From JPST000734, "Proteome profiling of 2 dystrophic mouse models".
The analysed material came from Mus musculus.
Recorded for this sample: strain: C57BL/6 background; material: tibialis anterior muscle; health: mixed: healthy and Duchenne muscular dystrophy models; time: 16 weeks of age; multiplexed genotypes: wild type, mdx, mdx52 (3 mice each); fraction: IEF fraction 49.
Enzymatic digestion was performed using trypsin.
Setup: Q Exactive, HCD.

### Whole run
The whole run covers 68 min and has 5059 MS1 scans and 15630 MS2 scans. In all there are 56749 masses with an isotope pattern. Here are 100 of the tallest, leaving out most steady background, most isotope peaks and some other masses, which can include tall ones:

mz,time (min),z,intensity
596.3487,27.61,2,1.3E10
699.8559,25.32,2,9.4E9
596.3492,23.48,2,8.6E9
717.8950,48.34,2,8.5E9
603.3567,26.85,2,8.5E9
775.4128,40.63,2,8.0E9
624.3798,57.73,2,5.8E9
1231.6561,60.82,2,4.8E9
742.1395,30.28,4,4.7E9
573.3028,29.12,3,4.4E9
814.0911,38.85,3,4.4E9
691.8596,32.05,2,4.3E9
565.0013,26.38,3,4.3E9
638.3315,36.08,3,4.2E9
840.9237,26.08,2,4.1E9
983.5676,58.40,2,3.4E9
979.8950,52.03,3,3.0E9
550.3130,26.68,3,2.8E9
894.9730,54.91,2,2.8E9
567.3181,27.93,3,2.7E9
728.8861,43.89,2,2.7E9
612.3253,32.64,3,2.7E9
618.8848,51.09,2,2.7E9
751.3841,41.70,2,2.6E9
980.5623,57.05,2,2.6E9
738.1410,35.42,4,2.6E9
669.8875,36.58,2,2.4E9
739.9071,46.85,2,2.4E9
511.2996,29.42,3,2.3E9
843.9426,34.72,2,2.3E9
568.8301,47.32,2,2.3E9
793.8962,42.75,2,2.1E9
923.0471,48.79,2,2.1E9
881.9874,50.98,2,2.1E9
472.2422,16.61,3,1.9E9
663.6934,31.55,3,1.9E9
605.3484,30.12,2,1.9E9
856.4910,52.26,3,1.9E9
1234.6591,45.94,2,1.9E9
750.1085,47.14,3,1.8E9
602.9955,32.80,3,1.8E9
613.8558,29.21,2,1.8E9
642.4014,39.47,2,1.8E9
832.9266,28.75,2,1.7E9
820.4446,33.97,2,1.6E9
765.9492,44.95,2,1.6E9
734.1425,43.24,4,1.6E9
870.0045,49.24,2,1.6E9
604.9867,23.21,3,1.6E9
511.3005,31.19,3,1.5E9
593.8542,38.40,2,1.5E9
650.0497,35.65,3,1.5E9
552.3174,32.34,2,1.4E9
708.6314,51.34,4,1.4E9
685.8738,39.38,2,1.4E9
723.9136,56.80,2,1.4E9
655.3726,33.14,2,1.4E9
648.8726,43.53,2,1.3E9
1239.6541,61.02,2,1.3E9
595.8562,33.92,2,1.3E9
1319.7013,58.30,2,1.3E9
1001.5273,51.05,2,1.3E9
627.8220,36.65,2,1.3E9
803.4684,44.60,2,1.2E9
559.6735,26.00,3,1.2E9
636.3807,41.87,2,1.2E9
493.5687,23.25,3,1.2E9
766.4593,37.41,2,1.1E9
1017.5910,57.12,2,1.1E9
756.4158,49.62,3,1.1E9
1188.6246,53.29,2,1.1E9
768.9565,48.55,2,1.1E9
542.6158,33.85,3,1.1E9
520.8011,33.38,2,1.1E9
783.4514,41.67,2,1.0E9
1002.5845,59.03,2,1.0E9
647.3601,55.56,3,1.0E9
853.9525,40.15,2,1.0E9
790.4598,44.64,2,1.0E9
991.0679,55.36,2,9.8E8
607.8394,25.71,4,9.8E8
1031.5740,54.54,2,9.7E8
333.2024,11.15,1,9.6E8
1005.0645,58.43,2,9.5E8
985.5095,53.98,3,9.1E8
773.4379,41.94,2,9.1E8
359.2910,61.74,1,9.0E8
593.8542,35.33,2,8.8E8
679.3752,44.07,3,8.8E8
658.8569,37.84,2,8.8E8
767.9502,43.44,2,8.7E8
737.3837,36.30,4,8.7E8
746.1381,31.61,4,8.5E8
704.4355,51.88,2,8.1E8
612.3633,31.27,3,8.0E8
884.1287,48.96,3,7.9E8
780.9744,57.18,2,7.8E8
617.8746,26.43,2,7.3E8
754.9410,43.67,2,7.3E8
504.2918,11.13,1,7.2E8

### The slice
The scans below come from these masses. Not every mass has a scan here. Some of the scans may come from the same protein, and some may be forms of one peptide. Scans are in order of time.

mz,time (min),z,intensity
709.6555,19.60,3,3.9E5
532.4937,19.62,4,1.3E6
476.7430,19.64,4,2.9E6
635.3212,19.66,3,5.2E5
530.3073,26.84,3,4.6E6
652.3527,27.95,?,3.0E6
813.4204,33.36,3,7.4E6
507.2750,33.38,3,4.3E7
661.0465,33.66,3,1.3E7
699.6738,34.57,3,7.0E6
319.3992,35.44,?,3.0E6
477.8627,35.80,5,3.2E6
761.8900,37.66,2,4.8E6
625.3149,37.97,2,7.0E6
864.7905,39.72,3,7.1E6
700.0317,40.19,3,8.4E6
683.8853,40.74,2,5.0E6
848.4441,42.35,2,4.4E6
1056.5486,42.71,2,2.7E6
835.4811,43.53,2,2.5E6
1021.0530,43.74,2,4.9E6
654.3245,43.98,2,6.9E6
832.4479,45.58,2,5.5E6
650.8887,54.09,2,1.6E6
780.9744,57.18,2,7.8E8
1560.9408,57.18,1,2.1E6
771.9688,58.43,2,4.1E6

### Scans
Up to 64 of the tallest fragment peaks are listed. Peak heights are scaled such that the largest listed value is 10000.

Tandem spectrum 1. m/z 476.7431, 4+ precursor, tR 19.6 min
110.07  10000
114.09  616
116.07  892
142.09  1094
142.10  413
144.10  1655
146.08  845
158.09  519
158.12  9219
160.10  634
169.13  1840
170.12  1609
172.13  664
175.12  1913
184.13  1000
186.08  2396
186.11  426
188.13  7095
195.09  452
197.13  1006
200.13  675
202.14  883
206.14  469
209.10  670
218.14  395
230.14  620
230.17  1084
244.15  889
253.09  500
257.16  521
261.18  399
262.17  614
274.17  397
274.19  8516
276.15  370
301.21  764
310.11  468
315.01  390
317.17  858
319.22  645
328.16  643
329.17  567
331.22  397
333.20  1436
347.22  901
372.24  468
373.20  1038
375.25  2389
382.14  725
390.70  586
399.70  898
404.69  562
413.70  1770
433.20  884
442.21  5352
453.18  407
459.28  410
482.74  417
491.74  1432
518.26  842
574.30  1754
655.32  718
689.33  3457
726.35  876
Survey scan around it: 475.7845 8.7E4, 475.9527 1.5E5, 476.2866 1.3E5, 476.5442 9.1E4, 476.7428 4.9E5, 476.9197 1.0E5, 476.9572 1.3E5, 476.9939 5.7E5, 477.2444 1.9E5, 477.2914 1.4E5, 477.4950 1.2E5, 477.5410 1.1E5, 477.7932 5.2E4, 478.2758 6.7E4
Peptide: [TMT6plex]-AASDDHGVPVAHEDVR
Confidence in the match: very high, 99%
Protein: Inactive carboxypeptidase-like protein X2 (Cpxm2, Q9D2L5)
Fragment matches:
mz,ion
110.07,immonium H
158.09,y1-NH3
169.13,VP-CO internal
175.12,y1
195.09,HG internal
197.13,VP internal
209.10,AH internal
230.17,tag ion
253.09,DH internal
257.16,y2-NH3
274.19,y2
301.21,b1
310.11,DHG internal
328.16,y5(2+)
372.24,b2
382.14,HED internal
404.69,b6-H2O(2+)
413.70,b6(2+)
433.20,b7-H2O(2+)
442.21,b7(2+)
453.18,AHED internal
459.28,b3
482.74,b8-H2O(2+)
491.74,b8(2+)
518.26,y4
574.30,b4
655.32,y5
689.33,b5
726.35,y6

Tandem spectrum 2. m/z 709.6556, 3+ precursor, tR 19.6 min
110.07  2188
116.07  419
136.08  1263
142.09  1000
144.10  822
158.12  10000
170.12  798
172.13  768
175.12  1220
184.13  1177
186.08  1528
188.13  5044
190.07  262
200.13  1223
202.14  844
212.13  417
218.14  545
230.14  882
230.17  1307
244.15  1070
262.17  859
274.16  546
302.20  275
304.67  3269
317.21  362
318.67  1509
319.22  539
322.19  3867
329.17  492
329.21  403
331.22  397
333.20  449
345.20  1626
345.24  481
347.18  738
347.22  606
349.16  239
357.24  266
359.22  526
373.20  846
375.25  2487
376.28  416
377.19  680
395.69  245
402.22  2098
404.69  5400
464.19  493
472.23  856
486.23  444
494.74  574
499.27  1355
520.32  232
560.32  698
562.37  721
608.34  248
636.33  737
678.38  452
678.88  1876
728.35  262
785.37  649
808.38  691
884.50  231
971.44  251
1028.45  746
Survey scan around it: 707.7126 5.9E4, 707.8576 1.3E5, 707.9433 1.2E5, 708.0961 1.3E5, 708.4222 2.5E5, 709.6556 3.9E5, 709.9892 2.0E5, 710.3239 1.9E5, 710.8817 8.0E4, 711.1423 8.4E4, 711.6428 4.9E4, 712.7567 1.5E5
Peptide: [TMT6plex]-DGPHGDYQGGEGPGHDFR
Confidence in the match: very high, 99%
Protein: RNA binding motif protein 6 (Rbm6, S4R1W5)
Fragment matches:
mz,ion
110.07,immonium H
136.08,immonium Y
175.12,y1
230.17,tag ion
318.67,b4(2+)
322.19,y2
345.20,b1
347.18,b5(2+)
349.16,GPHG internal
395.69,b6-H2O(2+)
402.22,b2
404.69,b6(2+)
486.23,b7(2+)
499.27,b3
608.34,a4
636.33,b4
728.35,y6
785.37,y7
808.38,b6
971.44,b7
1028.45,y10

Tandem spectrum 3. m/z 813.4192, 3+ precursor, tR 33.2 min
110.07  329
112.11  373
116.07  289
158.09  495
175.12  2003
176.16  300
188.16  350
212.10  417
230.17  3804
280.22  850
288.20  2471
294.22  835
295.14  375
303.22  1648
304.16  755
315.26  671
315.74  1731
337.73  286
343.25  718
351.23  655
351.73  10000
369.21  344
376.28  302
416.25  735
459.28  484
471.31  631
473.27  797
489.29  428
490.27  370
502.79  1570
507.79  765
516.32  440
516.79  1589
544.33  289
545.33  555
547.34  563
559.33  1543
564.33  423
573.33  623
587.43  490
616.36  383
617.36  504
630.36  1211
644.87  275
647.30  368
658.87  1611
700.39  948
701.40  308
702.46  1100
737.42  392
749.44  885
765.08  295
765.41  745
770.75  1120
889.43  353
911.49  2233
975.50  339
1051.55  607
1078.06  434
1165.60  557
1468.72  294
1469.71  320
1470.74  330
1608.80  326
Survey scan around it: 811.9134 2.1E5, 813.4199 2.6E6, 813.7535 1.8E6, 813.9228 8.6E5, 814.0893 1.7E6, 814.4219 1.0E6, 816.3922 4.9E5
Peptide: [TMT6plex]-K[TMT6plex]DENSINGM[Oxidation]PNM[Oxidation]TVELR
Confidence in the match: very high, 99%
Protein: Glycogen debranching enzyme (Agl, F8VPN4)
Fragment matches:
mz,ion
158.09,y1-NH3
175.12,y1
212.10,PN internal
230.17,tag ion
288.20,y2
294.22,b1(2+)
351.73,b2(2+)
416.25,b3(2+)
473.27,b4(2+)
507.79,b5-H2O(2+)
516.32,y4
516.79,b5(2+)
564.33,b6-H2O(2+)
573.33,b6(2+)
587.43,b1
617.36,y5
630.36,b7(2+)
647.30,y11(2+)
658.87,b8(2+)
702.46,b2
911.49,y8-CH4SO
975.50,y8

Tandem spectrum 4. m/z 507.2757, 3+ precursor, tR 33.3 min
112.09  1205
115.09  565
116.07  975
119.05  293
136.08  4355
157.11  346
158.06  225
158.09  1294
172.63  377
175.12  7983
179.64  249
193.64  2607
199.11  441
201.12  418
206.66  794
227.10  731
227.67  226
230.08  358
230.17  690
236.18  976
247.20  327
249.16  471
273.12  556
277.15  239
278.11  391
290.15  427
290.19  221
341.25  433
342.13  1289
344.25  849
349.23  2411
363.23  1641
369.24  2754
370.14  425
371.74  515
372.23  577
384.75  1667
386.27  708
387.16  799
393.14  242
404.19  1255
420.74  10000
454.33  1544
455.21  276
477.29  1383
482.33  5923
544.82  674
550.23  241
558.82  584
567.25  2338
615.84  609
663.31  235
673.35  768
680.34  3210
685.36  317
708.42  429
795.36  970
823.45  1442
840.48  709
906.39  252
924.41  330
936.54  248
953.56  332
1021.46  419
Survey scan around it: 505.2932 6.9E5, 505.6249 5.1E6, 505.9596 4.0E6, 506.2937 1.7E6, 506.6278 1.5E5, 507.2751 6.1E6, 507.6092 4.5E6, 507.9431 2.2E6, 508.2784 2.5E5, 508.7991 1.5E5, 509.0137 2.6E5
Peptide: [TMT6plex]-RLPEDLYNDR
Confidence in the match: very high, 99%
Protein: Cytochrome b-c1 complex subunit 7 (Uqcrb, Q9D855)
Fragment matches:
mz,ion
112.09,immonium R-NH3
136.08,immonium Y
157.11,y1-H2O
158.09,y1-NH3
175.12,y1
193.64,b1(2+)
199.11,PE-CO internal
227.10,PE internal
230.08,ND internal
230.17,tag ion
249.16,LY-CO internal
273.12,y2-NH3
277.15,LY internal
278.11,YN internal
290.15,y2
290.19,b3-NH3(2+)
342.13,PED internal
363.23,b4(2+)
386.27,b1
387.16,y3-NH3
393.14,YND internal
404.19,y3
420.74,b5(2+)
455.21,LPED internal
477.29,b6(2+)
482.33,b2-NH3
550.23,y4-NH3
558.82,b7(2+)
567.25,y4
615.84,b8(2+)
663.31,y5-NH3
673.35,b9(2+)
680.34,y5
708.42,b4-NH3
795.36,y6
823.45,b5-NH3
840.48,b5
906.39,y7-H2O
924.41,y7
936.54,b6-NH3
953.56,b6
1021.46,y8

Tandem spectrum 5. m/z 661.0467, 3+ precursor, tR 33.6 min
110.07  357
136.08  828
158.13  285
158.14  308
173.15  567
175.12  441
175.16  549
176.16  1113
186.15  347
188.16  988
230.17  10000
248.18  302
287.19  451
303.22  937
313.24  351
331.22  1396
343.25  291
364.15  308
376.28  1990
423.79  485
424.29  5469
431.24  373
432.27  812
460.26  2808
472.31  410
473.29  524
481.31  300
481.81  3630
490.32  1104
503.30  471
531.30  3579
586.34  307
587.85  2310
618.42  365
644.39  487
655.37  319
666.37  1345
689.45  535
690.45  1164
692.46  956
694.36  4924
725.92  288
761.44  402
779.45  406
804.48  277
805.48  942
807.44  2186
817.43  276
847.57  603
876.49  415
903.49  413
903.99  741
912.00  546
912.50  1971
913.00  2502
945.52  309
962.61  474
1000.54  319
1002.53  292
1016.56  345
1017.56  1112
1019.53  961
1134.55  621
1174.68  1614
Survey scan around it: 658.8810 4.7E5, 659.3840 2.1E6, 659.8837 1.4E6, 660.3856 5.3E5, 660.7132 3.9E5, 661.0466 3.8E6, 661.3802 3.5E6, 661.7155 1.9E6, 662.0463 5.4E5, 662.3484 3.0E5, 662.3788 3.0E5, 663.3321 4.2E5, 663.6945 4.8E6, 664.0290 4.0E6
Peptide: [TMT6plex]-TEAYLPDDK[TMT6plex]NK[TMT6plex]
Confidence in the match: very high, 99%
Protein: Protein transport protein Sec16A (Sec16a, E9QAT4)
Fragment matches:
mz,ion
136.08,immonium Y
230.17,tag ion
303.22,a1
331.22,b1
364.15,EAY internal
376.28,y1
424.29,y3(2+)
432.27,a2
460.26,b2
472.31,y2-H2O
473.29,y2-NH3
481.81,y4(2+)
490.32,y2
503.30,a3
531.30,b3
587.85,y6(2+)
644.39,y7(2+)
655.37,prec-NH3(3+)
666.37,a4
694.36,b4
725.92,y8(2+)
761.44,y9(2+)
779.45,a5
807.44,b5
847.57,y3
962.61,y4
1019.53,b7
1134.55,b8
1174.68,y6

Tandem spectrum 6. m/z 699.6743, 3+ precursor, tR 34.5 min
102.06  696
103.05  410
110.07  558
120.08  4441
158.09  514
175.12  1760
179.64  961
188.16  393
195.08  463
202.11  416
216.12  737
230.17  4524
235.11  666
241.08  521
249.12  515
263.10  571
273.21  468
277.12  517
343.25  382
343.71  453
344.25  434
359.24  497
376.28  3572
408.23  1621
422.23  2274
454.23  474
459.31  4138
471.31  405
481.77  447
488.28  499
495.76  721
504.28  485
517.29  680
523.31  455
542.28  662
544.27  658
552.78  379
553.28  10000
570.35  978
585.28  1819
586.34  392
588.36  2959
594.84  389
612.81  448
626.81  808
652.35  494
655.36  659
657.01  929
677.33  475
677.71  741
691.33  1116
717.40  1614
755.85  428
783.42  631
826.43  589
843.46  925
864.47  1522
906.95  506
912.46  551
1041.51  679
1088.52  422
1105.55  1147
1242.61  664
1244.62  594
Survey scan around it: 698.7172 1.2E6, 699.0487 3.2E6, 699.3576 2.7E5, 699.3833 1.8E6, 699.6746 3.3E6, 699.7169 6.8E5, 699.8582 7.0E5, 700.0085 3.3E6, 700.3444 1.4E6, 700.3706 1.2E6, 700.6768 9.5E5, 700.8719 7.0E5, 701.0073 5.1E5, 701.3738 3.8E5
Peptide: [TMT6plex]-RM[Oxidation]TGSEFDFEEM[Oxidation]K[TMT6plex]
Confidence in the match: high, 90%
Protein: Rab GDP dissociation inhibitor beta (Gdi2, Q61598)
Fragment matches:
mz,ion
102.06,immonium E
120.08,immonium F
230.17,tag ion
376.28,y1
454.23,b6(2+)
459.31,y2-CH4SO
523.31,y2
585.28,b8(2+)
588.36,y3-CH4SO
652.35,y3
717.40,y4-CH4SO
843.46,b6-CH4SO
864.47,y5-CH4SO
1105.55,b8-CH4SO

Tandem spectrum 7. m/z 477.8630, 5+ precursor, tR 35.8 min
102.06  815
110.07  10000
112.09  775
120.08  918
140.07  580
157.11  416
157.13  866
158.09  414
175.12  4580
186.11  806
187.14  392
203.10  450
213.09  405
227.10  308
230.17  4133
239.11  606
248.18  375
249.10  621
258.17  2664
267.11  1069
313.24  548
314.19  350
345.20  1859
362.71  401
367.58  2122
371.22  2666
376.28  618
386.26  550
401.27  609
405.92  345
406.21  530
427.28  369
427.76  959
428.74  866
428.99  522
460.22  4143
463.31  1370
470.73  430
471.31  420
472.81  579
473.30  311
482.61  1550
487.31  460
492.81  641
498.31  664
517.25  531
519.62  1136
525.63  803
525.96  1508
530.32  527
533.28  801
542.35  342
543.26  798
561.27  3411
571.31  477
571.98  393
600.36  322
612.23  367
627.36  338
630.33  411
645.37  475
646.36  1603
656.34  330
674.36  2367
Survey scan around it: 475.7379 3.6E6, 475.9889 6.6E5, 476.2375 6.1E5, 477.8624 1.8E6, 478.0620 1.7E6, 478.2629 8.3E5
Peptide: [TMT6plex]-DDTLHETEDVK[TMT6plex]EAIRR
Confidence in the match: very high, 99%
Protein: Cytochrome b-c1 complex subunit 7 (Uqcrb, Q9D855)
Fragment matches:
mz,ion
102.06,immonium E
110.07,immonium H
112.09,immonium R-NH3
157.11,y1-H2O
158.09,y1-NH3
175.12,y1
230.17,tag ion
239.11,HE-CO internal
249.10,HE-H2O internal
258.17,y4(2+)
267.11,HE internal
314.19,y2-NH3
345.20,b1
367.58,y7(3+)
405.92,y8(3+)
406.21,b5(2+)
427.28,y3-NH3
460.22,b2
470.73,b6(2+)
482.61,y10(3+)
487.31,K[TMT6plex]E internal
492.81,y6-NH3(2+)
498.31,y4-NH3
525.63,y11(3+)
525.96,y11(3+) M+1
533.28,a3
542.35,y7-NH3(2+)
543.26,b3-H2O
561.27,b3
571.31,y12(3+)
627.36,y5-NH3
646.36,a4
656.34,b4-H2O
674.36,b4

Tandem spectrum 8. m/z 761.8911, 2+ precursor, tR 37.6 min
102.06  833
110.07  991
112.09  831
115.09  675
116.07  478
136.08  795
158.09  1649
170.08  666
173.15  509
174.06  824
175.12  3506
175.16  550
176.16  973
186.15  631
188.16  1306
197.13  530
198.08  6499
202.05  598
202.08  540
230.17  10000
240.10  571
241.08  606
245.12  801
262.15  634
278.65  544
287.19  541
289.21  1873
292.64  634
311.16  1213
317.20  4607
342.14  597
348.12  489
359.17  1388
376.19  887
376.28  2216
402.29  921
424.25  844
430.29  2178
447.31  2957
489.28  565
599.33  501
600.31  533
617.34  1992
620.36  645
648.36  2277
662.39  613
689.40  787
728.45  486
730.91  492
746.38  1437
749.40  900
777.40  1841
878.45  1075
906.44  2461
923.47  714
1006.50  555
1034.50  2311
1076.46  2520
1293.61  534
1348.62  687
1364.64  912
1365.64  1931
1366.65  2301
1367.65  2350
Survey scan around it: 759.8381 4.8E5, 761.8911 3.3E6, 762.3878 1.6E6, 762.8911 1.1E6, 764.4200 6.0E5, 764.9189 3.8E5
Peptide: [TMT6plex]-SIW[Dioxidation]EEQINSR
Confidence in the match: high, 90%
Protein: DnaJ homolog subfamily C member 10 (Dnajc10, Q9DC23)
Fragment matches:
mz,ion
102.06,immonium E
112.09,immonium R-NH3
158.09,y1-NH3
175.12,y1
230.17,tag ion
245.12,y2-NH3
262.15,y2
289.21,a1
317.20,b1
359.17,y3-NH3
376.19,y3
402.29,a2
430.29,b2
489.28,y4
599.33,y5-H2O
600.31,y5-NH3
617.34,y5
620.36,a3
648.36,b3
746.38,y6
749.40,a4
777.40,b4
878.45,a5
906.44,b5
1006.50,a6
1034.50,b6
1076.46,y8-NH3

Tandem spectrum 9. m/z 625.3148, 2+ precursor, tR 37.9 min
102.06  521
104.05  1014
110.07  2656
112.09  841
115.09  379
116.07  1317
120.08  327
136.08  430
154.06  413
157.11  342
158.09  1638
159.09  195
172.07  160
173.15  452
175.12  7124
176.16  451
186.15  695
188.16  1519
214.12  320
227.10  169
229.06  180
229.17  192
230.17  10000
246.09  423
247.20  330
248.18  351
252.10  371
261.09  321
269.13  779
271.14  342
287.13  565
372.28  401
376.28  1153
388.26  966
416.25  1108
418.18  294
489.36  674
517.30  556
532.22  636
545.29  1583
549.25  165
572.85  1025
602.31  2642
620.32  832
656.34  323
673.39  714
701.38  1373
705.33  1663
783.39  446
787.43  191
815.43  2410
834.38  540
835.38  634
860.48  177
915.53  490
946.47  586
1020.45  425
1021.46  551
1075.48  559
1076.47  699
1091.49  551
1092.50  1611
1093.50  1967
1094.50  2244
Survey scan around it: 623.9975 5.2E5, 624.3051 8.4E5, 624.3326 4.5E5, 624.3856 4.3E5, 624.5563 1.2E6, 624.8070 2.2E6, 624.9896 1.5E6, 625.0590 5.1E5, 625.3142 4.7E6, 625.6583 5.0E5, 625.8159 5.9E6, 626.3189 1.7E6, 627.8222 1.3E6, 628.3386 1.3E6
Peptide: [TMT6plex]-WEGVNMER
Confidence in the match: very high, 99%
Protein: Electron transfer flavoprotein-ubiquinone oxidoreductase, mitochondrial (Etfdh, Q921G7)
Fragment matches:
mz,ion
102.06,immonium E
104.05,immonium M
112.09,immonium R-NH3
157.11,y1-H2O
158.09,y1-NH3
159.09,immonium W
175.12,y1
230.17,tag ion
271.14,GVN internal
287.13,y2-NH3
388.26,a1
416.25,b1
418.18,y3-NH3
517.30,a2
532.22,y4-NH3
545.29,b2
549.25,y4
602.31,b3
673.39,a4
701.38,b4
705.33,y6
787.43,a5
815.43,b5
834.38,y7
946.47,b6

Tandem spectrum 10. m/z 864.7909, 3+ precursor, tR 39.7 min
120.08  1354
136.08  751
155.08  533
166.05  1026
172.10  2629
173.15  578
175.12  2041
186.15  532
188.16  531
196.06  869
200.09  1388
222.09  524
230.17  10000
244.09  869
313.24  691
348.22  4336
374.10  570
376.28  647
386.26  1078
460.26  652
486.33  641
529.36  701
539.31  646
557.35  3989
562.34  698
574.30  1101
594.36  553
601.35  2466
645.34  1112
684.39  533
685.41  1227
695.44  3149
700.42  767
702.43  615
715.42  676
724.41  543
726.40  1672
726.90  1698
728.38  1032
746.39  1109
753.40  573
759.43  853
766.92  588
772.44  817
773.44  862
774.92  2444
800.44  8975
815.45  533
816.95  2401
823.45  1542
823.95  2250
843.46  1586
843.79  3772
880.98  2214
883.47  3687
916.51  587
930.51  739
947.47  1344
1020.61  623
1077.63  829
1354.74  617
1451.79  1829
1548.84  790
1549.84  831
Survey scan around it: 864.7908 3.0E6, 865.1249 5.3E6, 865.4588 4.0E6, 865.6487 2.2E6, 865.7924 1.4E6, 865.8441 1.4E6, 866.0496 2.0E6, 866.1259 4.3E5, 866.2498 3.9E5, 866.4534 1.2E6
Peptide: [TMT6plex]-VK[Succinyl]QDM[Oxidation]PPPGGYGPIDYK[TMT6plex]R
Confidence in the match: high, 90%
Protein: NADH dehydrogenase [ubiquinone] 1 alpha subcomplex subunit 13 (Ndufa13, Q9ERS2)
Fragment matches:
mz,ion
136.08,immonium Y
175.12,y1
230.17,tag ion
348.22,y3(2+)
529.36,a2
539.31,y7(2+)
557.35,b2
685.41,b3
695.44,y3
726.40,y11(2+)
726.90,y11(2+) M+1
772.44,a4
774.92,y12(2+)
800.44,b4
823.45,y13(2+)
823.95,y13(2+) M+1
843.46,prec-CH4SO(3+)
843.79,prec-CH4SO(3+) M+1
883.47,b5-CH4SO
947.47,b5
1020.61,y6
1077.63,y7
1354.74,y10
1451.79,y11
1548.84,y12
1549.84,y12 M+1

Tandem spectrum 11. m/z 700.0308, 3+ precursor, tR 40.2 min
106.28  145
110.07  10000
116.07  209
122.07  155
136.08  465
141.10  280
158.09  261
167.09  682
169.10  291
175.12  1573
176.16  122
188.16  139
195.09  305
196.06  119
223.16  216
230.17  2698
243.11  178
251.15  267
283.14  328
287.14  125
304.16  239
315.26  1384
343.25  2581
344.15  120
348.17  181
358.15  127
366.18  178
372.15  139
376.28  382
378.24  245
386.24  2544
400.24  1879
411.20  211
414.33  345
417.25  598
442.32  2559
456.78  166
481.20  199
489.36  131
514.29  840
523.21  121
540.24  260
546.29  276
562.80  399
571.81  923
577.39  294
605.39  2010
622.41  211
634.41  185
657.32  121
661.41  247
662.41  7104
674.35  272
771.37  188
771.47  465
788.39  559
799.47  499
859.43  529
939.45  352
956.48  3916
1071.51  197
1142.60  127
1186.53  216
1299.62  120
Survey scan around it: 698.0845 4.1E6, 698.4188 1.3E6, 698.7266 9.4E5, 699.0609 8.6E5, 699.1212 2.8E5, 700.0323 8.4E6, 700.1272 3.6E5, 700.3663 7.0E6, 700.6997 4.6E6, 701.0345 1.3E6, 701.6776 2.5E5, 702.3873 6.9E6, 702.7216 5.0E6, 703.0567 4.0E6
Peptide: [TMT6plex]-IVYGHLDDPANQEIER
Confidence in the match: very high, 99%
Protein: Aconitate hydratase, mitochondrial (Aco2, Q99KI0)
Fragment matches:
mz,ion
110.07,immonium H
136.08,immonium Y
141.10,PA-CO internal
158.09,y1-NH3
167.09,GH-CO internal
169.10,PA internal
175.12,y1
195.09,GH internal
223.16,HL-CO internal
230.17,tag ion
243.11,NQ internal
251.15,HL internal
283.14,PAN internal
287.14,y2-NH3
304.16,y2
315.26,a1
343.25,b1
344.15,LDD internal
358.15,YGH internal
366.18,HLD internal
372.15,NQE internal
400.24,b5(2+)
411.20,PANQ internal
414.33,a2
417.25,y3
442.32,b2
456.78,b6(2+)
481.20,HLDD internal
514.29,b7(2+)
540.24,PANQE internal
546.29,y4
562.80,b8-H2O(2+)
571.81,b8(2+)
577.39,a3
605.39,b3
634.41,a4
657.32,y5-NH3
662.41,b4
674.35,y5
771.37,y6-NH3
771.47,a5
788.39,y6
799.47,b5
859.43,y7
939.45,y8-NH3
956.48,y8
1071.51,y9
1142.60,b8
1186.53,y10
1299.62,y11

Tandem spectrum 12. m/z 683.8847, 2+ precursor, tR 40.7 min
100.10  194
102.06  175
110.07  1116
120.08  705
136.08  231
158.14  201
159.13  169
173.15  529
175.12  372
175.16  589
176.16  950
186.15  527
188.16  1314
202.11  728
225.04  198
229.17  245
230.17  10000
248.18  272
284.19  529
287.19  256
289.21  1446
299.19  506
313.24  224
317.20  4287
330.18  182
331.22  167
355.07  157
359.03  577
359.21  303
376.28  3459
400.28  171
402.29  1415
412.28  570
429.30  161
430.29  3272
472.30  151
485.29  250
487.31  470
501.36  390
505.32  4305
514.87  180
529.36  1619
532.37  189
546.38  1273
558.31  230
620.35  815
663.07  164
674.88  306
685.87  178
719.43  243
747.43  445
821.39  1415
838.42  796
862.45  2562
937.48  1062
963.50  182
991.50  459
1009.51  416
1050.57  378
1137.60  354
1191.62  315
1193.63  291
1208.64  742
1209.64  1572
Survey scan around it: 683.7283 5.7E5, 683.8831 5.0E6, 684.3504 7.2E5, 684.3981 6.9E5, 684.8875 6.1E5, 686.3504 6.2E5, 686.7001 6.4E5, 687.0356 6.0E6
Peptide: [TMT6plex]-SIVW[Dioxidation]DEK[TMT6plex]
Confidence in the match: high, 90%
Protein: Protein transport protein Sec16A (Sec16a, E9QAT4)
Fragment matches:
mz,ion
102.06,immonium E
230.17,tag ion
289.21,a1
317.20,b1
376.28,y1
402.29,a2
412.28,b2-H2O
430.29,b2
487.31,y2-H2O
501.36,a3
505.32,y2
529.36,b3
620.35,y3
674.88,prec-H2O(2+)
719.43,a4
747.43,b4
821.39,y4-NH3
838.42,y4
862.45,b5
937.48,y5
963.50,a6
991.50,b6
1050.57,y6

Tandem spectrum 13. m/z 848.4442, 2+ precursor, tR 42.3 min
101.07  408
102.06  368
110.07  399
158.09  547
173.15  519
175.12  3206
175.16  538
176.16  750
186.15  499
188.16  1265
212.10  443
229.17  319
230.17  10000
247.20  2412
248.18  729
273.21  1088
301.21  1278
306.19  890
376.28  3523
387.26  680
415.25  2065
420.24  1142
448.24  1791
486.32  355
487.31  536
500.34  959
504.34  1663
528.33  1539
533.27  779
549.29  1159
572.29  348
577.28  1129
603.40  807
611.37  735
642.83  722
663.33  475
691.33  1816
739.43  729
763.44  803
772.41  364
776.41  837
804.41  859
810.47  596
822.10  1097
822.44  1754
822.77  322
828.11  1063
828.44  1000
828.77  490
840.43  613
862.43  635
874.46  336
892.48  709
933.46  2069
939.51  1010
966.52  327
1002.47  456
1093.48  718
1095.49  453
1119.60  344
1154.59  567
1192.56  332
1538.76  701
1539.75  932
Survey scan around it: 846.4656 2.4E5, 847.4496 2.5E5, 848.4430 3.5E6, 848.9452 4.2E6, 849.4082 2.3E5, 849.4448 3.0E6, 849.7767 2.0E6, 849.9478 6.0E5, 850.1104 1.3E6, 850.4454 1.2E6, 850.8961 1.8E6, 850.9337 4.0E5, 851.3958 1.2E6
Peptide: [TMT6plex]-W[Dioxidation]ENLEC[Carbamidomethyl]VQK[TMT6plex]
Confidence in the match: high, 90%
Protein: Macrophage mannose receptor 1 (Mrc1, Q61830)
Fragment matches:
mz,ion
101.07,immonium Q
102.06,immonium E
230.17,tag ion
376.28,y1
420.24,a1
448.24,b1
486.32,y2-H2O
487.31,y2-NH3
504.34,y2
549.29,a2
577.28,b2
603.40,y3
663.33,a3
691.33,b3
763.44,y4
776.41,a4
804.41,b4
874.46,y5-H2O
892.48,y5
933.46,b5
1093.48,b6
1119.60,y7
1192.56,b7

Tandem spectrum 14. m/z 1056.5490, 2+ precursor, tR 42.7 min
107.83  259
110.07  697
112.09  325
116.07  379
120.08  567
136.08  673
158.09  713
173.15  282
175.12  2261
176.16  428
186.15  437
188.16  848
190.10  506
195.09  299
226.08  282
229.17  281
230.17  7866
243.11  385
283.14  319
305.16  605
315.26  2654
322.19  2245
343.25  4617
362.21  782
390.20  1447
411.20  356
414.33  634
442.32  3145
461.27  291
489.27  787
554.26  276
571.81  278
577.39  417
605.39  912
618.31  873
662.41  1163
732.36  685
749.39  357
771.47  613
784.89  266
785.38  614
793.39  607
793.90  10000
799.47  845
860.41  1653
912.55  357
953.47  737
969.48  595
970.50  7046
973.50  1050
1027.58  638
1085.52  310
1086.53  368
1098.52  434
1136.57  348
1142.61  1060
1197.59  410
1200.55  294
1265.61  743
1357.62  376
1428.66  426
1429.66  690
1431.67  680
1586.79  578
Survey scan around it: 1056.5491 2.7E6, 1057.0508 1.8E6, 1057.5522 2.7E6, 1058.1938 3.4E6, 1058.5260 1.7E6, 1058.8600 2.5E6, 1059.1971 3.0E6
Peptide: [TMT6plex]-IVYGHLDDPANQE[Methyl]IER
Confidence in the match: low, 45%
Competing matches: [TMT6plex]-IVYGHLDDPANQEIE[Methyl]R (low, 40%)
The peaks do not settle the modification site.
Protein: Aconitate hydratase, mitochondrial (Aco2, Q99KI0)
Fragment matches (best match):
mz,ion
110.07,immonium H
112.09,immonium R-NH3
136.08,immonium Y
158.09,y1-NH3
175.12,y1
195.09,GH internal
230.17,tag ion
243.11,NQ internal
283.14,PAN internal
315.26,a1
343.25,b1
411.20,PANQ internal
414.33,a2
442.32,b2
554.26,PANQE[Methyl] internal
571.81,b8(2+)
577.39,a3
605.39,b3
662.41,b4
771.47,a5
785.38,y6-NH3
799.47,b5
912.55,b6
953.47,y8-NH3
970.50,y8
1027.58,b7
1085.52,y9
1086.53,y9 M+1
1142.61,b8
1200.55,y10

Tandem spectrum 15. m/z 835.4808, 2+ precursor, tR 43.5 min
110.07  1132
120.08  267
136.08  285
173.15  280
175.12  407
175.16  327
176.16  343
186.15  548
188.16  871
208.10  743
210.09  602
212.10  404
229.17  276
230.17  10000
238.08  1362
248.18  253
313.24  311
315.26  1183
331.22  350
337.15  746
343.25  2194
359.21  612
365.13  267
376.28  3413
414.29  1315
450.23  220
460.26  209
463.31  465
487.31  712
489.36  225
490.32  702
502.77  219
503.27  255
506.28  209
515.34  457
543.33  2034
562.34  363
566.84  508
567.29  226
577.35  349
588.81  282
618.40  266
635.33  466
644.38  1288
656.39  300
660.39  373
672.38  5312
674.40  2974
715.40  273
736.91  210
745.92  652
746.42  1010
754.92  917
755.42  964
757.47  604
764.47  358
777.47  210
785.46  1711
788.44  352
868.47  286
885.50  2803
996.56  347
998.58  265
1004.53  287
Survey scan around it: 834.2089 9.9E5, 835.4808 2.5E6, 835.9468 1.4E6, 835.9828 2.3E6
Peptide: [TMT6plex]-LAEEIPNPSNK[TMT6plex]
Confidence in the match: very high, 99%
Protein: Importin-13 (Ipo13, Q8K0C1)
Fragment matches:
mz,ion
212.10,PN internal
230.17,tag ion
315.26,a1
343.25,b1
376.28,y1
414.29,b2
490.32,y2
515.34,a3
543.33,b3
577.35,y3
644.38,a4
656.39,y4-H2O
672.38,b4
674.40,y4
757.47,a5
785.46,b5
788.44,y5
868.47,y6-NH3
885.50,y6
996.56,b7
998.58,y7

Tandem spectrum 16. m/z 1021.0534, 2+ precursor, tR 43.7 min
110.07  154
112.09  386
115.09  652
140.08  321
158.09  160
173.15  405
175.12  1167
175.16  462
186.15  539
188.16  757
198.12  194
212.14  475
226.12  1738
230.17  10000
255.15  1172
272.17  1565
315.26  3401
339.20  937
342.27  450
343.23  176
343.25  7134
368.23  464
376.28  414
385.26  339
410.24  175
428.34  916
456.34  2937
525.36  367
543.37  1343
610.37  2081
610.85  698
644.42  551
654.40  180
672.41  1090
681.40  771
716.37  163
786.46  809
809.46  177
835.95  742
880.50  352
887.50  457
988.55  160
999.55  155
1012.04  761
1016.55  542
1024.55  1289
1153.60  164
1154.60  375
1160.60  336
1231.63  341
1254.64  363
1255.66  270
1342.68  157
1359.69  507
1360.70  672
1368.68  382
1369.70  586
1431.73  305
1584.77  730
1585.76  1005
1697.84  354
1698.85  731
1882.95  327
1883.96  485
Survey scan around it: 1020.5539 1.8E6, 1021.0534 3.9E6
Peptide: [TMT6plex]-LISENTEGSAQAPQLPR picked at isotope +1
Confidence in the match: very high, 99%
Protein: Mitogen-activated protein kinase kinase kinase kinase 5 (Map4k5, Q8BPM2)
Fragment matches:
mz,ion
112.09,immonium R-NH3
158.09,y1-NH3
175.12,y1
198.12,PQ-CO internal
226.12,PQ internal
230.17,tag ion
255.15,y2-NH3
272.17,y2
315.26,a1
339.20,PQL internal
343.25,b1
368.23,y3-NH3
385.26,y3
410.24,APQL internal
428.34,a2
456.34,b2
525.36,b3-H2O
543.37,b3
610.37,y5
644.42,a4
654.40,b4-H2O
672.41,b4
681.40,y6
786.46,b5
809.46,y7
880.50,y8
887.50,b6
988.55,a7
1012.04,prec-NH3(2+)
1016.55,b7
1024.55,y10
1153.60,y11
1160.60,b9
1231.63,b10
1254.64,y12
1342.68,b11-NH3
1359.69,b11
1360.70,b11 M+1
1368.68,y13
1584.77,y15
1585.76,y15 M+1
1697.84,y16
1698.85,y16 M+1

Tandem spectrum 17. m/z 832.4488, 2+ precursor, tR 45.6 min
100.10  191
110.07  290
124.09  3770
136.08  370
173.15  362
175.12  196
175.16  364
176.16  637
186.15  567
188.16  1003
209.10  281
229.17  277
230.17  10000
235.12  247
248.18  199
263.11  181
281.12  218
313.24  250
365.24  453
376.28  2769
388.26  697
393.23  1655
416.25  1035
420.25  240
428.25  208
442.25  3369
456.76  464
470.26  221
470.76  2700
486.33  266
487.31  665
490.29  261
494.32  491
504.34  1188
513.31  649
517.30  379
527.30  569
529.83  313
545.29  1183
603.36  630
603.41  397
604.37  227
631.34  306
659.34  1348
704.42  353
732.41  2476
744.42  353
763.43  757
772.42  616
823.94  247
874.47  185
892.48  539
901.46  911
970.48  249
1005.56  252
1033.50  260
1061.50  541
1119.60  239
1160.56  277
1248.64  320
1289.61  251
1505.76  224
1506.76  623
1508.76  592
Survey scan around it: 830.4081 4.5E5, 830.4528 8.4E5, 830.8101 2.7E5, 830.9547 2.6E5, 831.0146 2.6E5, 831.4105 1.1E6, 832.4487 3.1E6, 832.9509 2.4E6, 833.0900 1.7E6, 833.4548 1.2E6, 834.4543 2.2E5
Compared with scan 13, this peptide measures about 31.99 Da lighter. Recurring here: scan 13's y1, y2, y3, y4, y5 and y7. Shifted by that mass: that scan's b1 to 416.25, b2 to 545.29, b3 to 659.34, b4 to 772.42, b5 to 901.46.
Peptide: [TMT6plex]-WENLEC[Carbamidomethyl]VQK[TMT6plex]
Confidence in the match: very high, 99%
Protein: Macrophage mannose receptor 1 (Mrc1, Q61830)
Fragment matches:
mz,ion
230.17,tag ion
376.28,y1
388.26,a1
416.25,b1
486.33,y2-H2O
487.31,y2-NH3
504.34,y2
517.30,a2
545.29,b2
603.41,y3
631.34,a3
659.34,b3
744.42,a4
763.43,y4
772.42,b4
823.94,prec-NH3(2+)
874.47,y5-H2O
892.48,y5
901.46,b5
1005.56,y6
1033.50,a6
1061.50,b6
1119.60,y7
1160.56,b7
1248.64,y8

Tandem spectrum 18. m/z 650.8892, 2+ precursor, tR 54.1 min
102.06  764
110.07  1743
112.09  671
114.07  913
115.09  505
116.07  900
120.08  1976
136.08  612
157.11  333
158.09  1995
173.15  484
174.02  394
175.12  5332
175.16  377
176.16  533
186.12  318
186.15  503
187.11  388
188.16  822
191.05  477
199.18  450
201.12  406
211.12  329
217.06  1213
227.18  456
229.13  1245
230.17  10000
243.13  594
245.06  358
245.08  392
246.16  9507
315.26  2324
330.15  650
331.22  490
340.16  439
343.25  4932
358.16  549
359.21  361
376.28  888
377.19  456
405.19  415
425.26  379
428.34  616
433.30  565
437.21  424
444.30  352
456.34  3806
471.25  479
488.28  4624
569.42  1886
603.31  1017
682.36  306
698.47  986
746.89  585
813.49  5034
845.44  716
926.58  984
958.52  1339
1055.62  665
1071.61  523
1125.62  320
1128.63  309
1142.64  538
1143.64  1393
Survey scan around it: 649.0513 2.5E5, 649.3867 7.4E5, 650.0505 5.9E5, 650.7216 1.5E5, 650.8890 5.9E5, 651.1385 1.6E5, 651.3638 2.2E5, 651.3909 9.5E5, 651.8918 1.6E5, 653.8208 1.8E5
Peptide: [TMT6plex]-LLIEDLEAR
Confidence in the match: very high, 99%
Protein: NADH dehydrogenase [ubiquinone] 1 alpha subcomplex subunit 13 (Ndufa13, Q9ERS2)
Fragment matches:
mz,ion
102.06,immonium E
112.09,immonium R-NH3
157.11,y1-H2O
158.09,y1-NH3
175.12,y1
199.18,LI-CO internal
227.18,LI internal
229.13,y2-NH3
230.17,tag ion
243.13,IE internal
245.08,ED internal
246.16,y2
315.26,a1
343.25,b1
358.16,IED internal
428.34,a2
456.34,b2
471.25,LIED internal
488.28,y4
569.42,b3
603.31,y5
698.47,b4
813.49,b5
845.44,y7
926.58,b6
958.52,y8
1055.62,b7

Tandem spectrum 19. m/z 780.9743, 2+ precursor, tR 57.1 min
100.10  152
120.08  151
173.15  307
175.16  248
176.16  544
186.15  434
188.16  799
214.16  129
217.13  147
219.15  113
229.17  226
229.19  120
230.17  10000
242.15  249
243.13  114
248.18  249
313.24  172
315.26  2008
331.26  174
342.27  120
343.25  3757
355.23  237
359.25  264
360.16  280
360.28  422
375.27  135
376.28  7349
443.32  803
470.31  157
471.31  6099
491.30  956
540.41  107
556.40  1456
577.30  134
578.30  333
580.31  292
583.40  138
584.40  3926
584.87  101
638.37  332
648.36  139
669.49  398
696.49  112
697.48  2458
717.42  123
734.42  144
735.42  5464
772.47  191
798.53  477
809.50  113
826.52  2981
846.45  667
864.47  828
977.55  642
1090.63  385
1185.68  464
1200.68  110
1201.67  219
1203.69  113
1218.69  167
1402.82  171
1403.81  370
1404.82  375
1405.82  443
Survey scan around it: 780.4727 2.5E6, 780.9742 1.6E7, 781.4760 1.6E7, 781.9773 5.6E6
Peptide: [TMT6plex]-LQLLEPFDK[TMT6plex]
Confidence in the match: very high, 99%
Protein: Aconitate hydratase, mitochondrial (Aco2, Q99KI0)
Fragment matches:
mz,ion
120.08,immonium F
214.16,QL-CO internal
230.17,tag ion
242.15,QL internal
243.13,LE internal
315.26,a1
343.25,b1
355.23,QLL internal
359.25,y1-NH3
360.16,PFD internal
376.28,y1
443.32,a2
471.31,b2
491.30,y2
556.40,a3
584.40,b3
638.37,y3
669.49,a4
697.48,b4
717.42,y4-H2O
735.42,y4
772.47,prec-NH3(2+)
798.53,a5
809.50,b5-NH3
826.52,b5
846.45,y5-H2O
864.47,y5
977.55,y6
1090.63,y7
1185.68,b8
1200.68,y8-H2O
1201.67,y8-NH3
1218.69,y8

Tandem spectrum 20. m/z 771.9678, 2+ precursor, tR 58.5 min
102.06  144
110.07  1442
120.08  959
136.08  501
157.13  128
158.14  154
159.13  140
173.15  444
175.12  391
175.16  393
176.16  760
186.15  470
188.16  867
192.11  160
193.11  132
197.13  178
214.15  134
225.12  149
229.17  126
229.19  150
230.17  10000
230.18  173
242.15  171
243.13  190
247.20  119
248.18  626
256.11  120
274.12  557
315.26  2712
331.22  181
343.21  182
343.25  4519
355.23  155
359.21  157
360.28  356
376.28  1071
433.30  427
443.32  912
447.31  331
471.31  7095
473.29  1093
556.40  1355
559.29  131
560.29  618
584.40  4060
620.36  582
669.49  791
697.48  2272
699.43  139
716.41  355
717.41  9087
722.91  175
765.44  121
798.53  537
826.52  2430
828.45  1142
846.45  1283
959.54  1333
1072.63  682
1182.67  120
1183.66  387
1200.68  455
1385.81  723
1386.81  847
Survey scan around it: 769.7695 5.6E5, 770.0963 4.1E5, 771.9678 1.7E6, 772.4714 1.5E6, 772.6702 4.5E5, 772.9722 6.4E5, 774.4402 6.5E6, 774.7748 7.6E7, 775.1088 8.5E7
Compared with scan 19, the neutral mass is about 18.01 Da lighter. Shared peaks include that scan's b1, b2, b3, b4, b5 and y1. Shifted by that mass: scan 19's y2 to 473.29, y3 to 620.36, y4 to 717.41, y5 to 846.45, y6 to 959.54.
Peptide: [TMT6plex]-LQLLEPFD[Dehydrated]K[TMT6plex]
Confidence in the match: high, 90%
Protein: Aconitate hydratase, mitochondrial (Aco2, Q99KI0)
Fragment matches:
mz,ion
102.06,immonium E
120.08,immonium F
214.15,QL-CO internal
225.12,LE-H2O internal
230.17,tag ion
242.15,QL internal
243.13,LE internal
315.26,a1
343.25,b1
355.23,QLL internal
359.21,y4(2+)
376.28,y1
443.32,a2
471.31,b2
473.29,y2
556.40,a3
584.40,b3
620.36,y3
669.49,a4
697.48,b4
717.41,y4
798.53,a5
826.52,b5
828.45,y5-H2O
846.45,y5
959.54,y6
1072.63,y7
1182.67,y8-H2O
1183.66,y8-NH3
1200.68,y8

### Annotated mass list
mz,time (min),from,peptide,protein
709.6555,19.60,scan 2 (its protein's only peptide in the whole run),[TMT6plex]-DGPHGDYQGGEGPGHDFR,Rbm6 (rests on one peptide)
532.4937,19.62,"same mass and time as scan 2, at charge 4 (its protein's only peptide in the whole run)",[TMT6plex]-DGPHGDYQGGEGPGHDFR,Rbm6 (rests on one peptide)
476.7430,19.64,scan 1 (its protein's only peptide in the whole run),[TMT6plex]-AASDDHGVPVAHEDVR,Cpxm2 (rests on one peptide)
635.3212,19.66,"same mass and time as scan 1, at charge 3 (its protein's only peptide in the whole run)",[TMT6plex]-AASDDHGVPVAHEDVR,Cpxm2 (rests on one peptide)
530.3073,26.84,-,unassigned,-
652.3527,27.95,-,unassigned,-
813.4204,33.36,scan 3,[TMT6plex]-K[TMT6plex]DENSINGM[Oxidation]PNM[Oxidation]TVELR,Agl
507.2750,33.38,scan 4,[TMT6plex]-RLPEDLYNDR,Uqcrb
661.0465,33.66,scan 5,[TMT6plex]-TEAYLPDDK[TMT6plex]NK[TMT6plex],Sec16a
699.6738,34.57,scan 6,[TMT6plex]-RM[Oxidation]TGSEFDFEEM[Oxidation]K[TMT6plex],Gdi2
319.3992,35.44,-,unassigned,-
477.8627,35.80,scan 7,[TMT6plex]-DDTLHETEDVK[TMT6plex]EAIRR,Uqcrb
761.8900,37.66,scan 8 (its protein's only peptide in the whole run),[TMT6plex]-SIW[Dioxidation]EEQINSR,Dnajc10 (rests on one peptide)
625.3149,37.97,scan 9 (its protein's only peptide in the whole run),[TMT6plex]-WEGVNMER,Etfdh (rests on one peptide)
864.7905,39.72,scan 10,[TMT6plex]-VK[Succinyl]QDM[Oxidation]PPPGGYGPIDYK[TMT6plex]R,Ndufa13
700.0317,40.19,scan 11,[TMT6plex]-IVYGHLDDPANQEIER,Aco2
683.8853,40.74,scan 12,[TMT6plex]-SIVW[Dioxidation]DEK[TMT6plex],Sec16a
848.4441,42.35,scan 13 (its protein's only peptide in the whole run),[TMT6plex]-W[Dioxidation]ENLEC[Carbamidomethyl]VQK[TMT6plex],Mrc1 (rests on one peptide)
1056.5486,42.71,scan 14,[TMT6plex]-IVYGHLDDPANQE[Methyl]IER (site uncertain),Aco2
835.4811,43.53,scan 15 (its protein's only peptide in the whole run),[TMT6plex]-LAEEIPNPSNK[TMT6plex],Ipo13 (rests on one peptide)
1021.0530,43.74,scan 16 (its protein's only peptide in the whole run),[TMT6plex]-LISENTEGSAQAPQLPR picked at isotope +1,Map4k5 (rests on one peptide)
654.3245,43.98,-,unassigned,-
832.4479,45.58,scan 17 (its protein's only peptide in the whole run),[TMT6plex]-WENLEC[Carbamidomethyl]VQK[TMT6plex],Mrc1 (rests on one peptide)
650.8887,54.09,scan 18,[TMT6plex]-LLIEDLEAR,Ndufa13
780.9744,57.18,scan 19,[TMT6plex]-LQLLEPFDK[TMT6plex],Aco2
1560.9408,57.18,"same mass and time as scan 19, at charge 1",[TMT6plex]-LQLLEPFDK[TMT6plex],Aco2
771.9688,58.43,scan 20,[TMT6plex]-LQLLEPFD[Dehydrated]K[TMT6plex],Aco2

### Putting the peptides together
- Scans 4 and 7: 2 peptides of Cytochrome b-c1 complex subunit 7 (Uqcrb, Q9D855). These scans cover residues 35-59 of its 111 residues.
- Scans 5 and 12: 2 peptides of Protein transport protein Sec16A (Sec16a, E9QAT4). These scans cover residues 2139-2156 of its 2357 residues.
- Scans 10 and 18: 2 peptides of NADH dehydrogenase [ubiquinone] 1 alpha subcomplex subunit 13 (Ndufa13, Q9ERS2). These scans cover residues 6-23 and 60-68 of its 144 residues.
- Scans 11, 14, 19 and 20: 2 peptides of Aconitate hydratase, mitochondrial (Aco2, Q99KI0). These scans cover residues 69-84 and 565-573 of its 780 residues.